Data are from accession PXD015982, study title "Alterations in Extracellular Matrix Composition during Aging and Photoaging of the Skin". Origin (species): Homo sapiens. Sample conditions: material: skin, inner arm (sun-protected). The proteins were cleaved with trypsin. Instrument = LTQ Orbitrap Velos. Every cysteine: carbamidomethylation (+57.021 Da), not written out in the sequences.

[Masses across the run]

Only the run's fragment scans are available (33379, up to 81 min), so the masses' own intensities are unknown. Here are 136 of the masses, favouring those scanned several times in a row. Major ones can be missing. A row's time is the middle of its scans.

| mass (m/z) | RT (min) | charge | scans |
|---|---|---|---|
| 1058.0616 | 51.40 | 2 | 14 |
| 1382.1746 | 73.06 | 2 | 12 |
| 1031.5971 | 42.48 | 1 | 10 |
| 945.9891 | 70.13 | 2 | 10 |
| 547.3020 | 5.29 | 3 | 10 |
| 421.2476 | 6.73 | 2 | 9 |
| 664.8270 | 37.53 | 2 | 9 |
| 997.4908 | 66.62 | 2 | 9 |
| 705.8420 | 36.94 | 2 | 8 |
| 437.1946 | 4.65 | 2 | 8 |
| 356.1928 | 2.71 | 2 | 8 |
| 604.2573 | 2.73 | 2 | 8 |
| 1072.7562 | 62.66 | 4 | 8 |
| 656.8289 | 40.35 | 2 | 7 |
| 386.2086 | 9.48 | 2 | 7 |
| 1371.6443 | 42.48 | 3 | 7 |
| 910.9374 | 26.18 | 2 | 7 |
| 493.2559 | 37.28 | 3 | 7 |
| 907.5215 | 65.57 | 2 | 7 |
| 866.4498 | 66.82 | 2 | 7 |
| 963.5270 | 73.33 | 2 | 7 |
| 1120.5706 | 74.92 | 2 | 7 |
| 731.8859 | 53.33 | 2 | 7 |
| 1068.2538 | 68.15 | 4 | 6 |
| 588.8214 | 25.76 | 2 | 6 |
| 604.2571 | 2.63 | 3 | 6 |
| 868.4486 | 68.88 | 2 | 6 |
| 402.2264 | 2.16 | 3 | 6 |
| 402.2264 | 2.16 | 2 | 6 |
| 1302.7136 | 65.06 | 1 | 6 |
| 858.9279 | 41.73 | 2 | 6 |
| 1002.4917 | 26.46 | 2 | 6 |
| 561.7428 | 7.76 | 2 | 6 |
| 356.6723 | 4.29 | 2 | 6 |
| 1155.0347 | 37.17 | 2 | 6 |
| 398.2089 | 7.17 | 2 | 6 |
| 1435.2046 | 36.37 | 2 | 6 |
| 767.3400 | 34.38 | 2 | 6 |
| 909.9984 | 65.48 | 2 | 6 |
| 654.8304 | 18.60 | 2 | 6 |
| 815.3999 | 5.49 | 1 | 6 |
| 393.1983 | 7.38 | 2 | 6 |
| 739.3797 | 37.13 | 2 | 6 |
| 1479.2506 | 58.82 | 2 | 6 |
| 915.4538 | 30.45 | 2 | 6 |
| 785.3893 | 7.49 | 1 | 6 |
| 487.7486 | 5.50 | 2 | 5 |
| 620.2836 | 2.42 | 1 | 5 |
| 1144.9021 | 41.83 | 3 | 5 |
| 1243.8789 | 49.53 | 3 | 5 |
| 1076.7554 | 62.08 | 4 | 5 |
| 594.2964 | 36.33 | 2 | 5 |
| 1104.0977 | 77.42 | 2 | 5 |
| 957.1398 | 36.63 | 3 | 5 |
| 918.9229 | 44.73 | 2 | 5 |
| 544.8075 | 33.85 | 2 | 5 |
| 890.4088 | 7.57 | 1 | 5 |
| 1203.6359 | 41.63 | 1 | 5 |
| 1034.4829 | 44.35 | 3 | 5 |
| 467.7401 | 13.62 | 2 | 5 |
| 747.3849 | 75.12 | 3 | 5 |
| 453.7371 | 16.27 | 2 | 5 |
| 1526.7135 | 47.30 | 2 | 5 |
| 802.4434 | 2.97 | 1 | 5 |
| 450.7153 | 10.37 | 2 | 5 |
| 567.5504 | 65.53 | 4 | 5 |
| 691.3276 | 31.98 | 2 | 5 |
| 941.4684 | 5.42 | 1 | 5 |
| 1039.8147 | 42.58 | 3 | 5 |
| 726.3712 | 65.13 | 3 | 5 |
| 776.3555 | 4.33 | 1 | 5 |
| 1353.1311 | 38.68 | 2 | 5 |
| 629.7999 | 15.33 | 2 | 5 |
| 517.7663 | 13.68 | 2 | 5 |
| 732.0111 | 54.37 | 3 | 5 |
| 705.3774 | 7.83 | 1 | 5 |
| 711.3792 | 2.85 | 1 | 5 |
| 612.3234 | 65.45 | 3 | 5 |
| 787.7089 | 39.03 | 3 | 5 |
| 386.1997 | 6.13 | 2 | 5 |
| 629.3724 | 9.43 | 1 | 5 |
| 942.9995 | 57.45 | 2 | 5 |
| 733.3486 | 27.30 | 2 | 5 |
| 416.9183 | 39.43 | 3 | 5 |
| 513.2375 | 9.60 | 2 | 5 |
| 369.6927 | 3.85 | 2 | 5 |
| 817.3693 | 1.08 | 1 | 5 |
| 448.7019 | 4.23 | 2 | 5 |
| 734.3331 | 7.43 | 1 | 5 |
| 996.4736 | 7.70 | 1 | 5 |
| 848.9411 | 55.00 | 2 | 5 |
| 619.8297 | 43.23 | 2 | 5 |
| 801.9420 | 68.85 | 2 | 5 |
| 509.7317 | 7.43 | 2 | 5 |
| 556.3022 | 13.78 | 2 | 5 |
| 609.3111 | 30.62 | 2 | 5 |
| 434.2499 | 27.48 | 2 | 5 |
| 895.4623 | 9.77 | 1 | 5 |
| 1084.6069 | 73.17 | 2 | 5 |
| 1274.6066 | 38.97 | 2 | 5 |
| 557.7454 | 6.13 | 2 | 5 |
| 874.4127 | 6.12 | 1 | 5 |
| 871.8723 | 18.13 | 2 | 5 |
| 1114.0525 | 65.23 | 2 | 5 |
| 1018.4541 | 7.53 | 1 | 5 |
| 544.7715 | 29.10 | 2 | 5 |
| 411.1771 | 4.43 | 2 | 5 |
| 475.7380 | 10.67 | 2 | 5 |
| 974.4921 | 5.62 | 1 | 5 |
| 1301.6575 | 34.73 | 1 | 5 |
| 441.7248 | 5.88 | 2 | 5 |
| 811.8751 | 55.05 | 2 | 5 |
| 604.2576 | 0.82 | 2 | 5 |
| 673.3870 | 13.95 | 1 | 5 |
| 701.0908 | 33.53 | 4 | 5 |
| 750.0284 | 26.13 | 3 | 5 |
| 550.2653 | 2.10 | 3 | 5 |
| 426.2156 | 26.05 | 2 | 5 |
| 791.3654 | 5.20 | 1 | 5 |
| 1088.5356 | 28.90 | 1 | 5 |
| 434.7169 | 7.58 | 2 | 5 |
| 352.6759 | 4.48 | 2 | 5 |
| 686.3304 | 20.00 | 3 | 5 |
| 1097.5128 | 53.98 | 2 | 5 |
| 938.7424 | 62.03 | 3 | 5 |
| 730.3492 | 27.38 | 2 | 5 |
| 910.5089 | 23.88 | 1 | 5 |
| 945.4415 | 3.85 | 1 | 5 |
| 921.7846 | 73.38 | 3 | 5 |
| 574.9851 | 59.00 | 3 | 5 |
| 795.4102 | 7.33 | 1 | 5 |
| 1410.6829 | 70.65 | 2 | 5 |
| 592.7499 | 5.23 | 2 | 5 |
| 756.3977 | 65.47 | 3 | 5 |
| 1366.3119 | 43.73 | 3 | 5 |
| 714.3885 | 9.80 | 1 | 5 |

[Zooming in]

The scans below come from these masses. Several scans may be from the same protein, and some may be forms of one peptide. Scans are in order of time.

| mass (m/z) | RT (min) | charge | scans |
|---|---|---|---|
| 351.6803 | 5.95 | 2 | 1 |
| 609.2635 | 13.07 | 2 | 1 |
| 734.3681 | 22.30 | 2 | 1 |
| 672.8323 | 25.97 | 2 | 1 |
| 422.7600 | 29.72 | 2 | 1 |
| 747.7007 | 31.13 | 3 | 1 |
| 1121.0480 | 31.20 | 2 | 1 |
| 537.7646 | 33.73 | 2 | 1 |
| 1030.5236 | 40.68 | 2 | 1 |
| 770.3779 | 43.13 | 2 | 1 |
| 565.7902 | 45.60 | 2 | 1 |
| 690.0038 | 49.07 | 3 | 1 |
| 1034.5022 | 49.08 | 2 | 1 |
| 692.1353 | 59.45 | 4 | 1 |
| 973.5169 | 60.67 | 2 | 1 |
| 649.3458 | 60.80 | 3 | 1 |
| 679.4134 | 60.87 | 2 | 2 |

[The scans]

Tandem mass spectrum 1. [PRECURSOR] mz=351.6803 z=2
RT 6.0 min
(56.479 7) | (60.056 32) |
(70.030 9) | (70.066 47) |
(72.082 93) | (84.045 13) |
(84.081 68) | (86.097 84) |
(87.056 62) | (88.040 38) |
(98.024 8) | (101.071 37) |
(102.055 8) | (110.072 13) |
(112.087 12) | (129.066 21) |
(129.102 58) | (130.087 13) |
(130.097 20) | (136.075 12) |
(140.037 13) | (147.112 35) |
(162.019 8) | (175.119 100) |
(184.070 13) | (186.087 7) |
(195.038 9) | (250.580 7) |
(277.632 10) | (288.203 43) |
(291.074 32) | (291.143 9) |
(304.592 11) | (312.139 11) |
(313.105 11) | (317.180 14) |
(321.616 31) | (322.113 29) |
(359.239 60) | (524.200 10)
Ion assignments: none made
Suggested sequence: unassigned

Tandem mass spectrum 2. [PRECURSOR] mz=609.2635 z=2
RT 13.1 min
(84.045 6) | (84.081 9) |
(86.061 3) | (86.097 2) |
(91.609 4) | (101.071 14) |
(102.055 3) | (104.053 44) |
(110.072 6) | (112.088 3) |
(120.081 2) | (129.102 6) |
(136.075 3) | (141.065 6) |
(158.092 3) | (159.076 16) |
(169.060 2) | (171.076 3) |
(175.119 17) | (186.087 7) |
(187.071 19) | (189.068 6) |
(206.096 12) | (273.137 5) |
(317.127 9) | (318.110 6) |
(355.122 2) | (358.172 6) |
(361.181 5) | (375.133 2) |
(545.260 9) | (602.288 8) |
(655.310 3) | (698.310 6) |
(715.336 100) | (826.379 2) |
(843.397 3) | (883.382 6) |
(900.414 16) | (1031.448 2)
Ion assignments: [(84.045, "imm(E-18)"), (101.071, "imm(Q)"), (102.055, "imm(E)"), (104.053, "imm(M)"), (112.088, "imm(R-17)"), (158.092, "y1-17"), (159.076, "a2"), (169.060, "b2-18"), (171.076, "internal-P[Oxidation]G"), (175.119, "y1"), (186.087, "internal-GQ"), (187.071, "b2"), (189.068, "internal-MG"), (317.127, "internal-MGQ"), (318.110, "b3"), (358.172, "y7(2+)"), (361.181, "y3"), (375.133, "b4"), (545.260, "y5"), (602.288, "y6"), (698.310, "y7-17"), (715.336, "y7"), (843.397, "y8"), (883.382, "y9-17"), (900.414, "y9"), (1031.448, "y10")]
Suggested sequence: GEMGQP[Oxidation]GPSGER - fairly high, 90%

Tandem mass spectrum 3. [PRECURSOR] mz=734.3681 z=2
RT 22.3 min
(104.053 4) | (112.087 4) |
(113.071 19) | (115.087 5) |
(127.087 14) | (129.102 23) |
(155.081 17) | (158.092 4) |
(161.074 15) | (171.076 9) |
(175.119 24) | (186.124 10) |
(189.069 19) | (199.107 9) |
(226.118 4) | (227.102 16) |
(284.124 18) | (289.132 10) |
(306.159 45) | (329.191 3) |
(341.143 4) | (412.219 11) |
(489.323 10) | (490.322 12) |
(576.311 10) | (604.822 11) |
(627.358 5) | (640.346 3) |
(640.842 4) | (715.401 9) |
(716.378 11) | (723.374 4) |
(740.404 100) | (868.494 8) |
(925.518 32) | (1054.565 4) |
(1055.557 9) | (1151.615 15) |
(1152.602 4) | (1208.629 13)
Ion assignments: [(104.053, "imm(M)"), (112.087, "imm(R-17)"), (127.087, "internal-GP-28"), (155.081, "internal-GP"), (158.092, "y1-17"), (161.074, "a2"), (171.076, "internal-P[Oxidation]G"), (175.119, "y1"), (186.124, "internal-GK"), (189.069, "b2"), (199.107, "internal-PE-28"), (226.118, "internal-AGP"), (227.102, "internal-PE"), (284.124, "internal-GPE"), (329.191, "y3"), (341.143, "internal-GPEG"), (412.219, "internal-PEGK"), (576.311, "y11(2+)"), (604.822, "y12(2+)"), (627.358, "y6"), (640.346, "y13(2+)"), (723.374, "y7-17"), (740.404, "y7"), (868.494, "y8"), (925.518, "y9"), (1054.565, "y10"), (1151.615, "y11"), (1208.629, "y12")]
Suggested sequence: GMAGPEGKP[Oxidation]GLQGPR - fairly high, 90%

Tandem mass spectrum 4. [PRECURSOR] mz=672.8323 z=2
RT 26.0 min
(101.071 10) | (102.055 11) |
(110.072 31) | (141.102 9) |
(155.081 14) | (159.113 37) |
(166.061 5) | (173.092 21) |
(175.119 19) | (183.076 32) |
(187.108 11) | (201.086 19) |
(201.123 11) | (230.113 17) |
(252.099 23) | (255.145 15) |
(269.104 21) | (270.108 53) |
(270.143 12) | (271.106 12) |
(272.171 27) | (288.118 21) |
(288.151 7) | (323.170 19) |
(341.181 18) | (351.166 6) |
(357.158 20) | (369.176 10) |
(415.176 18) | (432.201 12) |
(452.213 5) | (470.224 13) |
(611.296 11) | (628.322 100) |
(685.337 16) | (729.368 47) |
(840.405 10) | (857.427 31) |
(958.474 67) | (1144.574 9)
Ion assignments: [(101.071, "imm(Q)"), (102.055, "a1"), (159.113, "internal-SV-28"), (173.092, "a2"), (175.119, "y1"), (183.076, "b2-18"), (187.108, "internal-SV"), (201.086, "b2"), (201.123, "internal-VT"), (230.113, "internal-TQ"), (255.145, "y2-17"), (270.108, "b3-18"), (272.171, "y2"), (288.118, "b3"), (357.158, "internal-PVC"), (369.176, "b4-18"), (415.176, "y3-17"), (432.201, "y3"), (470.224, "b5-18"), (611.296, "y5-17"), (628.322, "y5"), (729.368, "y6"), (840.405, "y7-17"), (857.427, "y7"), (958.474, "y8"), (1144.574, "y10")]
Suggested sequence: EASVTQTPVCPR - high, 99%

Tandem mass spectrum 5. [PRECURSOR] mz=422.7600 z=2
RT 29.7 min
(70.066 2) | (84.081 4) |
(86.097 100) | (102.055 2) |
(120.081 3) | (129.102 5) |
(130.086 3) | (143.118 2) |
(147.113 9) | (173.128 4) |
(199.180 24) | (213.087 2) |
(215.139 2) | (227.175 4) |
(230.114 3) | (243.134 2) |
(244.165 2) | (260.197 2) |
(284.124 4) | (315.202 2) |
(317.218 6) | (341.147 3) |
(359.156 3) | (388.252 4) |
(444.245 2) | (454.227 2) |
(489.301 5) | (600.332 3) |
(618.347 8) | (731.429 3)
Ion assignments: [(84.081, "imm(K-17)"), (86.097, "imm(L/I)"), (102.055, "imm(E)"), (129.102, "y1-18"), (130.086, "y1-17"), (147.113, "y1"), (199.180, "a2"), (215.139, "internal-LE-28"), (227.175, "b2"), (230.114, "internal-TAG"), (243.134, "internal-LE"), (260.197, "y2"), (317.218, "y3"), (359.156, "internal-ETAG"), (388.252, "y4"), (489.301, "y5"), (600.332, "y6-18"), (618.347, "y6"), (731.429, "y7")]
Suggested sequence: LLETAGIK - high, 99%

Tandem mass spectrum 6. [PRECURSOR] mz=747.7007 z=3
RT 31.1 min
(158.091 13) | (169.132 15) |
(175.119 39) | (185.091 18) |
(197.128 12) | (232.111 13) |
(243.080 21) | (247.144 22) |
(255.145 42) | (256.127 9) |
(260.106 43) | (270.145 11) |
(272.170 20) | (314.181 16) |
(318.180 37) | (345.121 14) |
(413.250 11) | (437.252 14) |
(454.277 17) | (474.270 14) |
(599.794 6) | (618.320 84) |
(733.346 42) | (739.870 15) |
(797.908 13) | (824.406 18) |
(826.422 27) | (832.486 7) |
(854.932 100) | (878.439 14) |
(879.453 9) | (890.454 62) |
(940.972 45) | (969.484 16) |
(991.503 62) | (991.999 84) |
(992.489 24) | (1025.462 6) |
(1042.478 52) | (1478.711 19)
Ion assignments: [(158.091, "y1-17"), (169.132, "internal-VP-28"), (175.119, "y1"), (197.128, "internal-VP"), (232.111, "a2"), (255.145, "y2-17"), (256.127, "internal-SAP"), (260.106, "b2"), (272.170, "y2"), (454.277, "internal-PVTR"), (599.794, "y11(2+)"), (618.320, "y6"), (733.346, "y7"), (739.870, "y14-17(2+)"), (797.908, "y15(2+)"), (826.422, "y16(2+)"), (854.932, "y17(2+)"), (890.454, "y18(2+)"), (940.972, "y19(2+)"), (991.503, "y20(2+)"), (991.999, "y20(2+) isotope"), (1042.478, "y10"), (1478.711, "y14-17")]
Suggested sequence: VCTTAGGVPVTRPPDDSTSAPR - high, 99%

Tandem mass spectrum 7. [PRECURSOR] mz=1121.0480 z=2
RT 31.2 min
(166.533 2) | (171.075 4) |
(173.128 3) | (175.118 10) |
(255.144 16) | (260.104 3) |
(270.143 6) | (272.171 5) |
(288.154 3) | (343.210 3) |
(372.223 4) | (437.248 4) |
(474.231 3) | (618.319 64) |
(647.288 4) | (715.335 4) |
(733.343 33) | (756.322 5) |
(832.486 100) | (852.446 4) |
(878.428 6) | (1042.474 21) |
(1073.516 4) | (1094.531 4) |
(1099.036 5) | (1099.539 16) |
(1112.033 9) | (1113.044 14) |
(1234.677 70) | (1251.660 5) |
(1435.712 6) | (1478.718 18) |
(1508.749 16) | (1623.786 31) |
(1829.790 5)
The same neutral mass as scan 6, in a different charge state and at about the same time. The peaks in common include scan 6's b2, y1, y2, y6, y7 and y10.
Ion assignments: [(175.118, "y1"), (255.144, "y2-17"), (260.104, "b2"), (272.171, "y2"), (343.210, "y3"), (618.319, "y6"), (647.288, "b7"), (715.335, "y7-18"), (733.343, "y7"), (1042.474, "y10"), (1112.033, "prec-18(2+)"), (1478.718, "y14-17"), (1508.749, "b15"), (1623.786, "b16")]
Suggested sequence: VCTTAGGVPVTRPPDDSTSAPR - fairly high, 90%

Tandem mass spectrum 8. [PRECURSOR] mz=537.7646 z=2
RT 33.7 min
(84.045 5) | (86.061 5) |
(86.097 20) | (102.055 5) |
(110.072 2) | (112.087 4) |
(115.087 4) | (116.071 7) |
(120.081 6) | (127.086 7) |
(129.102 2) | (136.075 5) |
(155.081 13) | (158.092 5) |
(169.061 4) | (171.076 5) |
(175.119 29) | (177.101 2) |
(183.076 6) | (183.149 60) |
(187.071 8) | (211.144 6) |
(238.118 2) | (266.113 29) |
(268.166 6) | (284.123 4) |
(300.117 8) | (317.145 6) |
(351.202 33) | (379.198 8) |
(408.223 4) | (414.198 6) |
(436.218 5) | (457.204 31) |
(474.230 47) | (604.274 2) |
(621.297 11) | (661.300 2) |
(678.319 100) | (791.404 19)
Ion assignments: [(84.045, "imm(E-18)"), (86.097, "imm(L/I)"), (102.055, "a1"), (112.087, "imm(R-17)"), (120.081, "imm(F)"), (127.086, "internal-GP-28"), (155.081, "internal-GP"), (158.092, "y1-17"), (169.061, "b2-18"), (171.076, "internal-P[Oxidation]G"), (175.119, "y1"), (183.149, "internal-PI-28"), (187.071, "b2"), (211.144, "internal-PI"), (266.113, "b3-18"), (268.166, "internal-GPI"), (284.123, "b3"), (300.117, "internal-P[Oxidation]GE"), (379.198, "b4-18"), (436.218, "b5-18"), (457.204, "y4-17"), (474.230, "y4"), (604.274, "y5-17"), (621.297, "y5"), (678.319, "y6"), (791.404, "y7")]
Suggested sequence: EGPIGFP[Oxidation]GER - medium, 70%

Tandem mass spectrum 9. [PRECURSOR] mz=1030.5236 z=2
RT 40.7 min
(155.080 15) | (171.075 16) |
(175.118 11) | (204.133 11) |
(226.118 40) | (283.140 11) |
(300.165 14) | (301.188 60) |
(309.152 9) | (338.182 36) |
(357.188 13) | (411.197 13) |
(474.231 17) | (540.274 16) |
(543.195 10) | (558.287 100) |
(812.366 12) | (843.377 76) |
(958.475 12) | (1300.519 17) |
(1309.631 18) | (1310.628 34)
Ion assignments: [(155.080, "internal-GP"), (171.075, "internal-P[Oxidation]G"), (204.133, "y2"), (226.118, "internal-PQ"), (283.140, "internal-GPQ"), (301.188, "y3"), (411.197, "internal-PQGQ"), (540.274, "y6-18"), (558.287, "y6"), (843.377, "y9"), (1309.631, "y15")]
Suggested sequence: GLLGPQGQPGAAGIP[Oxidation]GDP[Oxidation]GSPGK - very low, 35%

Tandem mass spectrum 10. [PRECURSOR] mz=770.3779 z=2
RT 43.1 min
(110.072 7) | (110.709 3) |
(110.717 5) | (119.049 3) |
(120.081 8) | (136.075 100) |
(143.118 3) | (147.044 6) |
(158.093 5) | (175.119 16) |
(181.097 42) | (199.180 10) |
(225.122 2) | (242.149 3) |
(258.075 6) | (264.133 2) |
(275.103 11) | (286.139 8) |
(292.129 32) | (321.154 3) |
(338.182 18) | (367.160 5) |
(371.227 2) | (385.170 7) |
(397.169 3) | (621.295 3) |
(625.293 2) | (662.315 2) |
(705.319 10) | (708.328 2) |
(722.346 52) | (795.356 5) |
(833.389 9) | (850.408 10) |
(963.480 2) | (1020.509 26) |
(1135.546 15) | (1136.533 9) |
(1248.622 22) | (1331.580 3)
Ion assignments: [(136.075, "imm(Y)"), (158.093, "y1-17"), (175.119, "y1"), (242.149, "internal-QL"), (264.133, "a2"), (275.103, "b2-17"), (286.139, "internal-LDG"), (292.129, "b2"), (321.154, "y2-17"), (338.182, "y2"), (385.170, "internal-PGTE"), (625.293, "y5"), (705.319, "y6-17"), (722.346, "y6"), (850.408, "y7"), (963.480, "y8"), (1020.509, "y9"), (1135.546, "y10"), (1248.622, "y11")]
Suggested sequence: YQLDGLQPGTEYR - high, 99%
Likely interfering peptide: LLEGEDAHLSSSQFSSGSQSSR (3+, m/z 770.36): y6 621.295, y7 708.328, y8 795.356, y13 1331.580

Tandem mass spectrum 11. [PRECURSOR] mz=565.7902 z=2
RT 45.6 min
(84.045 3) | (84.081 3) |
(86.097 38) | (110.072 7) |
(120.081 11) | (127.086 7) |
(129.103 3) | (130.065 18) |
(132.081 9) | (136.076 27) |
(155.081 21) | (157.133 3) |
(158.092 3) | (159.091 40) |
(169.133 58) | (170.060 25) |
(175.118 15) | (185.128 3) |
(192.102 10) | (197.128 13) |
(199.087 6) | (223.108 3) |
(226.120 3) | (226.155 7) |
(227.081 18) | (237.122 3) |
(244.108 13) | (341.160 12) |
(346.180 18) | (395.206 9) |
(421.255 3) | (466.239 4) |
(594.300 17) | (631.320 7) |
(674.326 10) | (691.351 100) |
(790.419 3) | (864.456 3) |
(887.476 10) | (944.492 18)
Ion assignments: [(120.081, "imm(F)"), (127.086, "internal-GP-28"), (155.081, "internal-GP"), (158.092, "y1-17"), (159.091, "imm(W)"), (169.133, "internal-PV-28"), (175.118, "y1"), (197.128, "internal-PV"), (226.120, "internal-PGA"), (244.108, "b2"), (341.160, "b3"), (346.180, "y7(2+)"), (466.239, "y4"), (594.300, "b6"), (674.326, "y7-17"), (691.351, "y7"), (790.419, "y8"), (887.476, "y9"), (944.492, "y10")]
Suggested sequence: WGPVPGASGFR - high, 99%

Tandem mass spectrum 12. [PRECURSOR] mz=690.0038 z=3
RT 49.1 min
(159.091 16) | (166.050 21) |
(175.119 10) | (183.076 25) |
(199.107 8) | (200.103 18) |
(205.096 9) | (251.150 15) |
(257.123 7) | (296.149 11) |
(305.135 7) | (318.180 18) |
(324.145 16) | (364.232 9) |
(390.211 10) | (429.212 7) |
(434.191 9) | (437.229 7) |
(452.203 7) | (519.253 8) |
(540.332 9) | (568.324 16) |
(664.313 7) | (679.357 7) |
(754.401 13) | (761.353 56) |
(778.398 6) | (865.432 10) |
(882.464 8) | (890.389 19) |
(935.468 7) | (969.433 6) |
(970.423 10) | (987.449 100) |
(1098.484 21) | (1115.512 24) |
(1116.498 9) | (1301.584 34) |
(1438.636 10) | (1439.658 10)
Ion assignments: [(159.091, "imm(W)"), (175.119, "y1"), (183.076, "b2-17"), (200.103, "b2"), (205.096, "internal-GF"), (251.150, "internal-LH"), (257.123, "b3"), (296.149, "internal-HW-28"), (318.180, "internal-GFL"), (324.145, "internal-HW"), (364.232, "internal-LLH"), (390.211, "y3"), (437.229, "internal-LHW"), (452.203, "internal-HWQ"), (519.253, "y4"), (761.353, "y7"), (890.389, "y8"), (969.433, "y9-18"), (970.423, "y9-17"), (987.449, "y9"), (1098.484, "y10-17"), (1115.512, "y10"), (1301.584, "y11"), (1438.636, "y12")]
Suggested sequence: AQGFLLHWQPEGGQEQSR - high, 99%

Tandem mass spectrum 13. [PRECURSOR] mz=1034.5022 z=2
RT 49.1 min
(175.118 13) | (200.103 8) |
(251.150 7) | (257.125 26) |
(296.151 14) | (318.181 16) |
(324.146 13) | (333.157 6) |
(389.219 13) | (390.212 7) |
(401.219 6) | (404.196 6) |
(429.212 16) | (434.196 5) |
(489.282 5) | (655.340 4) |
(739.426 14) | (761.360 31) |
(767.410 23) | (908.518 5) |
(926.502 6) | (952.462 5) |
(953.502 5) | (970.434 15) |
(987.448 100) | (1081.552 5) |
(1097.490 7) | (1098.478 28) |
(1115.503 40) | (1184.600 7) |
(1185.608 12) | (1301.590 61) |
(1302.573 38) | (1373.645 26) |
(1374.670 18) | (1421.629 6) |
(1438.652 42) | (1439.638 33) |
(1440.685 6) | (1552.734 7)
Same neutral mass as scan 12, at another charge and at about the same time. Recurring here: scan 12's b3, y1, y3, y7, y9, y10, y11 and y12.
Ion assignments: [(175.118, "y1"), (200.103, "b2"), (251.150, "internal-LH"), (257.125, "b3"), (296.151, "internal-HW-28"), (318.181, "internal-GFL"), (324.146, "internal-HW"), (333.157, "internal-QGF"), (390.212, "y3"), (404.196, "b4"), (739.426, "a7"), (761.360, "y7"), (767.410, "b7"), (953.502, "b8"), (970.434, "y9-17"), (987.448, "y9"), (1081.552, "b9"), (1097.490, "y10-18"), (1098.478, "y10-17"), (1115.503, "y10"), (1301.590, "y11"), (1421.629, "y12-17"), (1438.652, "y12")]
Suggested sequence: AQGFLLHWQPEGGQEQSR - high, 99%

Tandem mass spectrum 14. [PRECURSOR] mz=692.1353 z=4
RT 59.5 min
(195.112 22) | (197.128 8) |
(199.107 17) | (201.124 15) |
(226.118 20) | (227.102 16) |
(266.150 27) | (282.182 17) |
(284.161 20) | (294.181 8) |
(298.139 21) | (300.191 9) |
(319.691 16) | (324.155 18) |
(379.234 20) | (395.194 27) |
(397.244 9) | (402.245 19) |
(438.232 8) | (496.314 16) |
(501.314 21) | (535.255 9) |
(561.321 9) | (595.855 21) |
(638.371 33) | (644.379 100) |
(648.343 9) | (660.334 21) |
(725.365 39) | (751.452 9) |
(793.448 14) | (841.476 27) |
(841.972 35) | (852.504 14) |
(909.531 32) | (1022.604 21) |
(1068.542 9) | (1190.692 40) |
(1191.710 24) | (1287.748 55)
Ion assignments: [(195.112, "internal-PP"), (197.128, "internal-PV"), (199.107, "internal-TP"), (201.124, "internal-SI"), (227.102, "internal-PE"), (266.150, "internal-APP"), (282.182, "internal-PAL"), (284.161, "internal-PVS"), (298.139, "internal-PEA"), (300.191, "internal-VSI"), (319.691, "y5(2+)"), (324.155, "internal-PPE"), (379.234, "internal-PPAL"), (395.194, "internal-PPEA"), (397.244, "internal-PVSI"), (402.245, "y3"), (496.314, "internal-PVSIV"), (501.314, "y4"), (561.321, "y16(3+)"), (595.855, "y11(2+)"), (638.371, "y5"), (644.379, "y12(2+)"), (751.452, "y6"), (841.476, "y16(2+)"), (841.972, "y16(2+) isotope"), (852.504, "y7"), (909.531, "y8"), (1022.604, "y9"), (1190.692, "y11"), (1287.748, "y12")]
Suggested sequence: EGTPVSIVVTTPPEAPPALGTLHVVQR - fairly high, 90%

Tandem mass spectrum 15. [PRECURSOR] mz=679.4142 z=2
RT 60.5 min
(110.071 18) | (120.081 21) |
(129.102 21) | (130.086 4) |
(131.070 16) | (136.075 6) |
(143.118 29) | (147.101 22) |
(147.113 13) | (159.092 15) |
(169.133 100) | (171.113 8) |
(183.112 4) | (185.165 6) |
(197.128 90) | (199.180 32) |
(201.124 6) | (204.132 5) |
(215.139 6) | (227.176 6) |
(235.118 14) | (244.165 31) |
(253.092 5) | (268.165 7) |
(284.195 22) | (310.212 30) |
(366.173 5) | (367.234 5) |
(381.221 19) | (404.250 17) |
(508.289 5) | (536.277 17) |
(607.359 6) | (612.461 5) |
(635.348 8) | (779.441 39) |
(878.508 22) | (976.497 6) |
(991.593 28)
Ion assignments: [(110.071, "imm(H)"), (129.102, "y1-18"), (130.086, "y1-17"), (143.118, "a2"), (147.113, "y1"), (171.113, "b2"), (244.165, "y2"), (268.165, "b3"), (284.195, "internal-GLL"), (310.212, "internal-IPV"), (367.234, "b4"), (381.221, "y3"), (779.441, "y7"), (878.508, "y8"), (991.593, "y9")]
Suggested sequence: GIPVLVGLLDHPK - high, 99%

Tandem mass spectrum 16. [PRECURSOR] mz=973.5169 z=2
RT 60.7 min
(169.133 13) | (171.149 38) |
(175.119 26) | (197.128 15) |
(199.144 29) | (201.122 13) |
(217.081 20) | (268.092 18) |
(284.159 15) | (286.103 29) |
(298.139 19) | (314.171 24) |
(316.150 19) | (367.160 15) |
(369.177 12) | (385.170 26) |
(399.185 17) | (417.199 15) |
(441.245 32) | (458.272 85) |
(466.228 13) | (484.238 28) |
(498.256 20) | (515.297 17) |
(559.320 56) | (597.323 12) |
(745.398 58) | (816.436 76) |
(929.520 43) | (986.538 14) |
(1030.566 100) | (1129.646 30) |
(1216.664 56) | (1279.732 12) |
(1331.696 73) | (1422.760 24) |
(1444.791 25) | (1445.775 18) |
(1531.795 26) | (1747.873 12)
Ion assignments: [(169.133, "internal-PV-28"), (171.149, "a2"), (175.119, "y1"), (197.128, "internal-PV"), (199.144, "b2"), (201.122, "internal-SI"), (217.081, "internal-DT"), (284.159, "internal-PVS"), (298.139, "internal-VDT-18"), (314.171, "b3"), (316.150, "internal-VDT"), (417.199, "internal-DTSI"), (441.245, "y4-17"), (458.272, "y4"), (484.238, "b5-18"), (559.320, "y5"), (597.323, "b6-18"), (745.398, "y6"), (816.436, "y7"), (929.520, "y8"), (1030.566, "y9"), (1129.646, "y10"), (1216.664, "y11"), (1331.696, "y12"), (1444.791, "y13"), (1747.873, "y16")]
Suggested sequence: VVDTSIDSVTLAWTPVSR - high, 99%

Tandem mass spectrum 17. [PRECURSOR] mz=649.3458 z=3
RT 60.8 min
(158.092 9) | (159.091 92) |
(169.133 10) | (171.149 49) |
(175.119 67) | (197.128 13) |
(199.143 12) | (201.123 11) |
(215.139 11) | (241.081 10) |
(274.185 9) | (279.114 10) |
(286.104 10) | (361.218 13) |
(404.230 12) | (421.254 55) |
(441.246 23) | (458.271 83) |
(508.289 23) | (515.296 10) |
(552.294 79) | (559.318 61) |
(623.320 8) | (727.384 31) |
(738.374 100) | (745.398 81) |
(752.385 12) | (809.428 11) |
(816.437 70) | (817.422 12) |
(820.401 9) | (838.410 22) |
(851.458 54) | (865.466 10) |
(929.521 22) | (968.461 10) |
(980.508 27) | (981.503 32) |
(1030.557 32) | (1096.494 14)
The same neutral mass as scan 16, at another charge and at about the same time. Recurring here: scan 16's b2, y1, y4, y5, y6, y7, y8 and y9.
Ion assignments: [(158.092, "y1-17"), (159.091, "imm(W)"), (169.133, "internal-PV-28"), (171.149, "a2"), (175.119, "y1"), (197.128, "internal-PV"), (199.143, "b2"), (201.123, "internal-SI"), (215.139, "internal-TL"), (361.218, "y3"), (441.246, "y4-17"), (458.271, "y4"), (559.318, "y5"), (727.384, "y6-18"), (745.398, "y6"), (816.437, "y7"), (929.521, "y8"), (1030.557, "y9")]
Suggested sequence: VVDTSIDSVTLAWTPVSR - high, 99%
Likely interfering peptide: IGLHSDSQEELWMFVR (3+, m/z 649.65): y2 274.185, b4 421.254, b5 508.289, y4 552.294, y5 738.374, y6 851.458, b10 1096.494

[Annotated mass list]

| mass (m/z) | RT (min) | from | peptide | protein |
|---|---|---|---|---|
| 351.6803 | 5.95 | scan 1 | not assigned | - |
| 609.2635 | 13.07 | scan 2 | GEMGQP[Oxidation]GPSGER | COL7A1 |
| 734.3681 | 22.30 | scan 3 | GMAGPEGKP[Oxidation]GLQGPR | COL7A1 |
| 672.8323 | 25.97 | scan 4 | EASVTQTPVCPR | COL7A1 |
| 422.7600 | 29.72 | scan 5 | LLETAGIK | COL7A1 |
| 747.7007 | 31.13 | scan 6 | VCTTAGGVPVTRPPDDSTSAPR | COL7A1 |
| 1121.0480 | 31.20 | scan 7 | VCTTAGGVPVTRPPDDSTSAPR | COL7A1 |
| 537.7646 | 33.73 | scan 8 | EGPIGFP[Oxidation]GER (uncertain) | COL7A1, if the peptide is right |
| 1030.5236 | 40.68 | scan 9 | GLLGPQGQPGAAGIP[Oxidation]GDP[Oxidation]GSPGK (only a guess) | COL7A1, if the peptide is right |
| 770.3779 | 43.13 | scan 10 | YQLDGLQPGTEYR | COL7A1 |
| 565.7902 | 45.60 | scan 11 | WGPVPGASGFR | COL7A1 |
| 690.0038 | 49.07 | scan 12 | AQGFLLHWQPEGGQEQSR | COL7A1 |
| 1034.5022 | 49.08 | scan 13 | AQGFLLHWQPEGGQEQSR | COL7A1 |
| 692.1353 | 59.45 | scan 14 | EGTPVSIVVTTPPEAPPALGTLHVVQR | COL7A1 |
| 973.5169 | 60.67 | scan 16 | VVDTSIDSVTLAWTPVSR | COL7A1 |
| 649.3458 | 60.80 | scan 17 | VVDTSIDSVTLAWTPVSR | COL7A1 |
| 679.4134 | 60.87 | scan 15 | GIPVLVGLLDHPK | CTNND1 |

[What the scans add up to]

- Scans 2, 3, 4, 5, 6, 7, 10, 11, 12, 13, 14, 16 and 17: 10 peptides of Collagen alpha-1(VII) chain (COL7A1, Q02388). These scans cover residues 215-236, 469-481, 618-628, 852-878, 893-910, 964-981, 1039-1050, 1945-1952, 2159-2173 and 2413-2424 of its 2944 residues. Scans 8 and 9 may belong here too.